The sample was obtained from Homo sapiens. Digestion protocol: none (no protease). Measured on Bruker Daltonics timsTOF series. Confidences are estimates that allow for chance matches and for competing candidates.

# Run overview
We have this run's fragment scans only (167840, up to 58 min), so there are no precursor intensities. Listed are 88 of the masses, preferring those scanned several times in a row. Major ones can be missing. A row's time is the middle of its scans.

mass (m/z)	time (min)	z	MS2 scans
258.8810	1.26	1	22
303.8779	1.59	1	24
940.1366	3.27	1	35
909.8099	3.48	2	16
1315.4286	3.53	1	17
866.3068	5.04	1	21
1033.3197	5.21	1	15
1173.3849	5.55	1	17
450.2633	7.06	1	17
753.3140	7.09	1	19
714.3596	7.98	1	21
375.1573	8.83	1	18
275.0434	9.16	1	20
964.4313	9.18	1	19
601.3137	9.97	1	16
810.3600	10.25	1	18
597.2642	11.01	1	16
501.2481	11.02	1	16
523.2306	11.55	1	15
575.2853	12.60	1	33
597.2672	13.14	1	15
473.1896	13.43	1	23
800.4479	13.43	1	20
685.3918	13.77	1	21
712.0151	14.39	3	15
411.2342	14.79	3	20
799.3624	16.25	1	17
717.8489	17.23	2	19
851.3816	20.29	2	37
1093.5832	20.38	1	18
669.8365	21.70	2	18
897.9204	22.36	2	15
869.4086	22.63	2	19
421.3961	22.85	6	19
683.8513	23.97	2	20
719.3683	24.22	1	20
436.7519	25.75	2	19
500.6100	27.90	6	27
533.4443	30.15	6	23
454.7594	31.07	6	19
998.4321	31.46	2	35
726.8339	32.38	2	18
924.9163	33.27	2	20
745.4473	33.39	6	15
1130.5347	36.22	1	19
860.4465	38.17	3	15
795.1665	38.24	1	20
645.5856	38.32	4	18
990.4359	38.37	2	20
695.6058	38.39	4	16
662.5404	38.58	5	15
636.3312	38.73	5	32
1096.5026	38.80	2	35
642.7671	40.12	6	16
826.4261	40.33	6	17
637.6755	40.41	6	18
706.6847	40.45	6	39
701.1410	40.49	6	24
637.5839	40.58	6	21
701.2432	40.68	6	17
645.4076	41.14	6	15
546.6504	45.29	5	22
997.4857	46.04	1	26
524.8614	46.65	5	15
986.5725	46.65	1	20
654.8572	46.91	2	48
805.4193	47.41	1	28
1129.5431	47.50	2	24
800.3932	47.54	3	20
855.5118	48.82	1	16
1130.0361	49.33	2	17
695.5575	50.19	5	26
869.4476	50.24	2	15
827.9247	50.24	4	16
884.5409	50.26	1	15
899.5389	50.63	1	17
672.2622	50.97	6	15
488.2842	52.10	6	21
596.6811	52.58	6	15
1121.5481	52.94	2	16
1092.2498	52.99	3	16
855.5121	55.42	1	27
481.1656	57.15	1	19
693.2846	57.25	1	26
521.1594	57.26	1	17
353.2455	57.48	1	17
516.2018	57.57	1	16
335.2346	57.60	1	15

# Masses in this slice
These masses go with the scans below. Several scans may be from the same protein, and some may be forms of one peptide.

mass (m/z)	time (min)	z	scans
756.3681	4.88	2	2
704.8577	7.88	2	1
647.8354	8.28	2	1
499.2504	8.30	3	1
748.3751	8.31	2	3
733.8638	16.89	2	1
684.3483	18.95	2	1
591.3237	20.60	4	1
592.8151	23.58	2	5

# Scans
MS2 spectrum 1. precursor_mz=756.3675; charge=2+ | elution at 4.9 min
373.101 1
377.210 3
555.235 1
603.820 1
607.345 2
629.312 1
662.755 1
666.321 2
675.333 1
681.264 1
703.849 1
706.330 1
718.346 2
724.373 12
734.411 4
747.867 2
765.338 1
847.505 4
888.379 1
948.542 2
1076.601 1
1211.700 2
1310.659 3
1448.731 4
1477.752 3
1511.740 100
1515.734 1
Ranked matches:
- SNSM(ox)QTIQKTTTR: strong
Fragment annotation:
* 377.21 = y3 +TTR
* 734.41 = y6 +QKT
* 847.51 = y7 +I
* 948.54 = y8 +T
* 1076.60 = y9 +Q
* 1310.66 = y11 +SM(ox)
* 603.82 = y10-NH3++
* 703.85 = y12-H2O++
* 888.38 = b8-H2O
* 724.37 = p-CH4SO++
* 747.87 = p-NH3++
* 1511.74 = p

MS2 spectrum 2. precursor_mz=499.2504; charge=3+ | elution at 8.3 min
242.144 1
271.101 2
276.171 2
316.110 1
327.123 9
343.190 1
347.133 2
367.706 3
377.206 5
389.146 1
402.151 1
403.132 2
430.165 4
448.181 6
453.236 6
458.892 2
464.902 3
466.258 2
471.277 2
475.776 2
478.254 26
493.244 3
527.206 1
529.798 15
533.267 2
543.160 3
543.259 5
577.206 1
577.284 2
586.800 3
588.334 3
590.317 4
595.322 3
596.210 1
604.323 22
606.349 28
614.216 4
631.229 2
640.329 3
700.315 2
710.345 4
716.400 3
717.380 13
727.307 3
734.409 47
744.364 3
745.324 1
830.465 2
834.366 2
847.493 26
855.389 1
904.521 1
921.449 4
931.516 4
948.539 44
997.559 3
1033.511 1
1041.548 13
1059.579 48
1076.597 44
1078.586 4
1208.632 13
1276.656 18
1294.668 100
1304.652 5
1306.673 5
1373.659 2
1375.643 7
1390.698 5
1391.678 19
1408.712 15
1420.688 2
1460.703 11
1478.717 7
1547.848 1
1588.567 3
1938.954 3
Relative to scan 1, this peptide measures about 15.99 Da lighter. Recurring here: that scan's y3, y6, y7, y8 and y9. Moved by the same mass: scan 1's y11 to 1294.67.
Ranked matches:
- SNSMQTIQKTTTR: very strong
Fragment annotation:
* 377.21 = y3 +TTR
* 478.25 = y4 +T
* 606.35 = y5 +K
* 734.41 = y6 +Q
* 367.71 = y6++
* 847.49 = y7 +I
* 948.54 = y8 +T
* 1076.60 = y9 +Q
* 604.32 = y10++ +M
* 1294.67 = y11 +S
* 1408.71 = y12 +N
* 588.33 = y5-H2O
* 716.40 = y6-H2O
* 717.38 = y6-NH3
* 830.47 = y7-NH3
* 931.52 = y8-NH3
* 466.26 = y8-NH3++
* 1059.58 = y9-NH3
* 529.80 = y9-H2O++
* 595.32 = y10-H2O++
* 1276.66 = y11-H2O
* 1390.70 = y12-H2O
* 1391.68 = y12-NH3
* 271.10 = b3-H2O
* 493.24 = p-H2O+++
* 242.14 = IQ internal
* 343.19 = QTI internal
* 347.13 = SMQ internal
* 448.18 = SMQT internal

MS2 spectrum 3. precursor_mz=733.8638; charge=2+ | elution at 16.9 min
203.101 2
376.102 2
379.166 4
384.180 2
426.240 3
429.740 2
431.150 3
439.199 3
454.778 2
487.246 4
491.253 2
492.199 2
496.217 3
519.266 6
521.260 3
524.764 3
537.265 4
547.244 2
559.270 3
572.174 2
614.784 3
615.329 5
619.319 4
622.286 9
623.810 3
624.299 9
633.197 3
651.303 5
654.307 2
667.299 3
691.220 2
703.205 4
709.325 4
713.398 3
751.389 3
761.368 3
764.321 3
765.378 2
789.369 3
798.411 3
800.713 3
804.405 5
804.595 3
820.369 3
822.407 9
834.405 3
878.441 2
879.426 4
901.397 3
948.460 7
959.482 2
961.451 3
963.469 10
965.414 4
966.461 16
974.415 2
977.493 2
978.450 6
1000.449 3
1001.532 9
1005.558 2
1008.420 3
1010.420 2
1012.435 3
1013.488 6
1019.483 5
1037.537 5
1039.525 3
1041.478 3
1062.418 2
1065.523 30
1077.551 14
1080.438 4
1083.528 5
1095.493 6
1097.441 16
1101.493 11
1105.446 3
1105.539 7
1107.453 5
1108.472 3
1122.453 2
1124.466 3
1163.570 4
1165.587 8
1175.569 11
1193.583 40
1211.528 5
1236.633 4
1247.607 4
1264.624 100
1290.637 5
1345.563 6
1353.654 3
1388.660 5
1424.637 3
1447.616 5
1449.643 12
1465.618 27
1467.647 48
Ranked matches:
- STNYRSLGSVQAPS: very strong
Fragment annotation:
* 203.10 = y2 +PS
* 1001.53 = y10
* 622.29 = b5
* 709.33 = b6 +S
* 822.41 = b7 +L
* 879.43 = b8 +G
* 966.46 = b9 +S
* 1065.52 = b10 +V
* 1193.58 = b11 +Q
* 1264.62 = b12 +A
* 384.18 = y4-H2O
* 804.41 = b7-H2O
* 948.46 = b9-H2O
* 1175.57 = b11-H2O
* 1247.61 = b12-NH3
* 623.81 = b12-H2O++
* 624.30 = b12-NH3++
* 1037.54 = a10
* 1165.59 = a11
* 1236.63 = a12

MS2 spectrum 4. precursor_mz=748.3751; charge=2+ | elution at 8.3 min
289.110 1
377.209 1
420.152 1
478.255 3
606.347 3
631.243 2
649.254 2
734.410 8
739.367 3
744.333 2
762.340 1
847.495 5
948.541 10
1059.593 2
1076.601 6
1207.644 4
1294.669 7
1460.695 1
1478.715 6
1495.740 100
The same neutral mass as scan 2, in a different charge state and at about the same time. The peaks in common include that scan's y3, y4, y5, y6, y7, y8, y9 and y11.
Ranked matches:
- SNSMQTIQKTTTR: very strong
Fragment annotation:
* 377.21 = y3 +TTR
* 478.26 = y4 +T
* 606.35 = y5 +K
* 734.41 = y6 +Q
* 847.50 = y7 +I
* 948.54 = y8 +T
* 1076.60 = y9 +Q
* 1207.64 = y10 +M
* 1294.67 = y11 +S
* 289.11 = b3 +SNS
* 420.15 = b4 +M
* 649.25 = b6 +QT
* 762.34 = b7 +I
* 631.24 = b6-H2O
* 744.33 = b7-H2O
* 739.37 = p-H2O++
* 1495.74 = p

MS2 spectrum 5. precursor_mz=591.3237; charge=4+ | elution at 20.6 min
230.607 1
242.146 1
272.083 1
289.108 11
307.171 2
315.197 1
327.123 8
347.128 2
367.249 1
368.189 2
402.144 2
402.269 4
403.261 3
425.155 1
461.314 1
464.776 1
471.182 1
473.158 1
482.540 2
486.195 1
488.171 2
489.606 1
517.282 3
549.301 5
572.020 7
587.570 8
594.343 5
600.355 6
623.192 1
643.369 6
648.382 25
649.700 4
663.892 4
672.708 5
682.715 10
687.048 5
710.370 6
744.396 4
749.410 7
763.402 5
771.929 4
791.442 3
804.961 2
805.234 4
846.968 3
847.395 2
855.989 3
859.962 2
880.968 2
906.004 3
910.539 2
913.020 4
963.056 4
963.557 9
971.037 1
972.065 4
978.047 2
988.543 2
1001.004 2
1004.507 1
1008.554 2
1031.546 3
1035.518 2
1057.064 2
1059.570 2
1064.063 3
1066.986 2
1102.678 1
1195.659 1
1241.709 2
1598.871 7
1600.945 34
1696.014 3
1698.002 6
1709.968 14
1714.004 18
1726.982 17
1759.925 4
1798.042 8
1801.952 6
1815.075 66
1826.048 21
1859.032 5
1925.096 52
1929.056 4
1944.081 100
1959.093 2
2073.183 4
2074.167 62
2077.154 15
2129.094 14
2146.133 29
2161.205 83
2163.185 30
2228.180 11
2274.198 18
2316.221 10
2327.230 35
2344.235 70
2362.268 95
Compared with scan 4, the neutral mass is about 866.53 Da heavier. Shifted by that mass: that scan's y6 to 1600.95 (y14 here), y8 to 1815.08 (y16 here), y10 to 2074.17 (y18 here), y11 to 2161.21 (y19 here).
Ranked matches:
- SNSMQTIQKTTTRRIVDGKVV: strong
Fragment annotation:
* 402.27 = y4
* 1600.95 = y14
* 572.02 = y15+++ +I
* 1815.08 = y16 +T
* 972.07 = y17++ +Q
* 648.38 = y17+++
* 2074.17 = y18 +M
* 2161.21 = y19 +S
* 2146.13 = b19
* 663.89 = y12-H2O++
* 1696.01 = y15-H2O
* 1798.04 = y16-NH3
* 963.06 = y17-H2O++
* 963.56 = y17-NH3++
* 272.08 = b3-NH3
* 402.14 = b4-H2O
* 1001.00 = b18-NH3++
* 2129.09 = b19-NH3
* 2228.18 = b20-NH3
* 2362.27 = p
* 242.15 = IQ internal

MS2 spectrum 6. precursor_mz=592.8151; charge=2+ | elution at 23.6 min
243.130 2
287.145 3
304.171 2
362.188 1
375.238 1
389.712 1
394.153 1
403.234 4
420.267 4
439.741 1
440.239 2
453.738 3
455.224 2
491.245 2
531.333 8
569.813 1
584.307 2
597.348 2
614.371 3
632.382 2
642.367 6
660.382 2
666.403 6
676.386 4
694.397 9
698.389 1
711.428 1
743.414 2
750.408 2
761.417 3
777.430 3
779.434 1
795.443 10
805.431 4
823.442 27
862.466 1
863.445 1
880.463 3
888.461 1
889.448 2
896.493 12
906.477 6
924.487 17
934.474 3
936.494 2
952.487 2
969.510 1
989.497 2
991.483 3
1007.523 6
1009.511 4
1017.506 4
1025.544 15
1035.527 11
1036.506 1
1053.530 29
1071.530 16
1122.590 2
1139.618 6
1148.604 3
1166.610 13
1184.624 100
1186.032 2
Ranked matches:
- FRVKYETEL: very strong
Fragment annotation:
* 362.19 = y3 +TEL
* 304.17 = b2 +FR
* 403.23 = b3 +V
* 531.33 = b4 +K
* 694.40 = b5 +Y
* 823.44 = b6 +E
* 924.49 = b7 +T
* 1053.53 = b8 +E
* 243.13 = y2-H2O
* 863.45 = y7-H2O
* 287.15 = b2-NH3
* 676.39 = b5-H2O
* 805.43 = b6-H2O
* 906.48 = b7-H2O
* 453.74 = b7-H2O++
* 1035.53 = b8-H2O
* 1036.51 = b8-NH3
* 375.24 = a3
* 666.40 = a5
* 795.44 = a6
* 896.49 = a7
* 1025.54 = a8
* 584.31 = p-NH3++
* 1184.62 = p
* 394.15 = YET internal

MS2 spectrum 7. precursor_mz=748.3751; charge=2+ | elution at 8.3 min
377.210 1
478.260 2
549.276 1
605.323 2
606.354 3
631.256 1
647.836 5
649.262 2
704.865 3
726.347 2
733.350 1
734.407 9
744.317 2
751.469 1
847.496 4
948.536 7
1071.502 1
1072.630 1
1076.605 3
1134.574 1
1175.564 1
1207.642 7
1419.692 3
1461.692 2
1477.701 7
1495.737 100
The same precursor as scan 4 and at about the same time. Shared peaks include that scan's y3, y4, y5, y6, y7, y8, y9 and y10.
Ranked matches:
- SNSMQTIQKTTTR: very strong
Fragment annotation:
* 377.21 = y3 +TTR
* 478.26 = y4 +T
* 606.35 = y5 +K
* 734.41 = y6 +Q
* 847.50 = y7 +I
* 948.54 = y8 +T
* 1076.61 = y9 +Q
* 1207.64 = y10 +M
* 647.84 = y11++ +S
* 704.87 = y12++ +N
* 649.26 = b6
* 631.26 = b6-H2O
* 744.32 = b7-H2O
* 1495.74 = p

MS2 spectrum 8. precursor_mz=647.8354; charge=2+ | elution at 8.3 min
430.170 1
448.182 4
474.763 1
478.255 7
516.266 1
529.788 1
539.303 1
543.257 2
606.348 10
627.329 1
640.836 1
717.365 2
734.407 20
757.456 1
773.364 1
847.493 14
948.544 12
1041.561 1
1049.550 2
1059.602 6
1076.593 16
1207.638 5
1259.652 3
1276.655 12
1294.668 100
Compared with scan 2, the neutral mass is about 201.07 Da lighter. Shared peaks include that scan's y4, y5, y6, y7, y8 and y9. Shifted by that mass: that scan's y12 to 1207.64 (y10 here).
Ranked matches:
- SMQTIQKTTTR: very strong
Fragment annotation:
* 478.26 = y4
* 606.35 = y5 +K
* 734.41 = y6 +Q
* 847.49 = y7 +I
* 948.54 = y8 +T
* 474.76 = y8++
* 1076.59 = y9 +Q
* 1207.64 = y10 +M
* 448.18 = b4
* 529.79 = y9-H2O++
* 430.17 = b4-H2O
* 543.26 = b5-H2O
* 1294.67 = p

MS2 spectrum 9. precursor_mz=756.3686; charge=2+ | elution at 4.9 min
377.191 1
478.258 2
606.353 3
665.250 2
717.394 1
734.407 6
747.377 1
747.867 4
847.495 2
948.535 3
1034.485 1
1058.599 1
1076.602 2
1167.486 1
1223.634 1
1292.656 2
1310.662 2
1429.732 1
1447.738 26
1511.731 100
Same precursor as scan 1 and at about the same time. The peaks in common include that scan's y6, y7, y8, y9 and y11.
Ranked matches:
- SNSM(ox)QTIQKTTTR: very strong
Fragment annotation:
* 478.26 = y4
* 606.35 = y5 +K
* 734.41 = y6 +Q
* 847.50 = y7 +I
* 948.54 = y8 +T
* 1076.60 = y9 +Q
* 1223.63 = y10 +M(ox)
* 1310.66 = y11 +S
* 665.25 = b6
* 1034.49 = b9 +IQK
* 1058.60 = y9-H2O
* 1292.66 = y11-H2O
* 747.38 = p-H2O++
* 747.87 = p-NH3++
* 1511.73 = p

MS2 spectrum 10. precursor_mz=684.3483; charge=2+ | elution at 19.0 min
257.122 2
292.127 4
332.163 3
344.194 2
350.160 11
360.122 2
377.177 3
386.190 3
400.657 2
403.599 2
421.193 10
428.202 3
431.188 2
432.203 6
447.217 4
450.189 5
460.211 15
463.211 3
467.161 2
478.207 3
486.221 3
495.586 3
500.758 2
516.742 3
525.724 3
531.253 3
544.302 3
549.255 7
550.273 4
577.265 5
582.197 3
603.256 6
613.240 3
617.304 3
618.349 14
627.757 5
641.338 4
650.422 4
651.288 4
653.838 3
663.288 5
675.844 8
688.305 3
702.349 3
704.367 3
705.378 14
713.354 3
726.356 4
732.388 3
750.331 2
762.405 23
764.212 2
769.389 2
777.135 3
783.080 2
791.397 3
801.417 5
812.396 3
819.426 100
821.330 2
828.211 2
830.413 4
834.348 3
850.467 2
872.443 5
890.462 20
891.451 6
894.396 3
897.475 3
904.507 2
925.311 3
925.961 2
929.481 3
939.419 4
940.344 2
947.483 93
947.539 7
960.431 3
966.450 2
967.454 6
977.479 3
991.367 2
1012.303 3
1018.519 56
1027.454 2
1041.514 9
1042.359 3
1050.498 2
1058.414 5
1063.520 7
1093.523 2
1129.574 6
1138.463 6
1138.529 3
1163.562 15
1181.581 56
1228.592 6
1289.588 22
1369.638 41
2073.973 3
Ranked matches:
- SVYAGAGGSGSRISV: very strong
Fragment annotation:
* 618.35 = y6
* 705.38 = y7 +S
* 762.41 = y8 +G
* 819.43 = y9 +G
* 890.46 = y10 +A
* 947.48 = y11 +G
* 1018.52 = y12 +A
* 1181.58 = y13 +Y
* 350.16 = b3 +SVY
* 421.19 = b4 +A
* 549.26 = b6 +GA
* 663.29 = b8 +GG
* 750.33 = b9 +S
* 894.40 = b11 +GS
* 1050.50 = b12 +R
* 1163.56 = b13 +I
* 544.30 = y5-NH3
* 344.19 = y7-H2O++
* 801.42 = y9-H2O
* 872.44 = y10-H2O
* 929.48 = y11-H2O
* 500.76 = y12-H2O++
* 332.16 = b3-H2O
* 460.21 = b5-H2O
* 531.25 = b6-H2O
* 516.74 = b12-H2O++
* 617.30 = b14-NH3++
* 675.84 = p-NH3++
* 257.12 = AGAG internal
* 292.13 = YAG internal
* 891.45 = y10 M+1

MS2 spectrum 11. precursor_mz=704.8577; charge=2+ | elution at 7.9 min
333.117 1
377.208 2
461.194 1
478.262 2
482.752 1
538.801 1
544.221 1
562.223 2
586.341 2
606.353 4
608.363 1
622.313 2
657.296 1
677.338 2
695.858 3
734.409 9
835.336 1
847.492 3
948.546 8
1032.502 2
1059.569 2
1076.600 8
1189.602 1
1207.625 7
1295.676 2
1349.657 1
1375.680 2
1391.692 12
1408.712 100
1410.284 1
Compared with scan 2, the neutral mass is about 87.03 Da lighter. Shared peaks include scan 2's y3, y4, y5, y6, y7, y8 and y9. Moved by the same mass: that scan's y11 to 1207.63 (y10 here).
Ranked matches:
- NSMQTIQKTTTR: very strong
Fragment annotation:
* 377.21 = y3 +TTR
* 478.26 = y4 +T
* 606.35 = y5 +K
* 734.41 = y6 +Q
* 847.49 = y7 +I
* 948.55 = y8 +T
* 1076.60 = y9 +Q
* 538.80 = y9++
* 1207.63 = y10 +M
* 333.12 = b3 +NSM
* 562.22 = b5 +QT
* 1032.50 = b9
* 1059.57 = y9-NH3
* 1189.60 = y10-H2O
* 544.22 = b5-H2O
* 657.30 = b6-H2O
* 695.86 = p-H2O++
* 1408.71 = p

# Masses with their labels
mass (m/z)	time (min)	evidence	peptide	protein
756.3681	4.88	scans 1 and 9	SNSM(ox)QTIQKTTTR	KRT18 (or a close relative)
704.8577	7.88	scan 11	NSMQTIQKTTTR	KRT18 (or a close relative)
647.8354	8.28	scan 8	SMQTIQKTTTR	KRT18 (or a close relative)
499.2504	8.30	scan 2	SNSMQTIQKTTTR	KRT18 (or a close relative)
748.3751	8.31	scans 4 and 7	SNSMQTIQKTTTR	KRT18 (or a close relative)
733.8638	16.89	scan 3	STNYRSLGSVQAPS	KRT18 (or a close relative)
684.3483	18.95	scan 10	SVYAGAGGSGSRISV	KRT18 (or a close relative)
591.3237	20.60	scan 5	SNSMQTIQKTTTRRIVDGKVV	KRT18 (or a close relative)
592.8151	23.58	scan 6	FRVKYETEL	KRT18 (or a close relative)

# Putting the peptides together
- Scans 1, 2, 3, 4, 5, 6, 7, 8, 9, 10 and 11: 7 peptides of Keratin, type I cytoskeletal 18 (KRT18, P05783). These scans cover residues 10-23, 34-48, 164-172 and 399-419 of its 430 residues.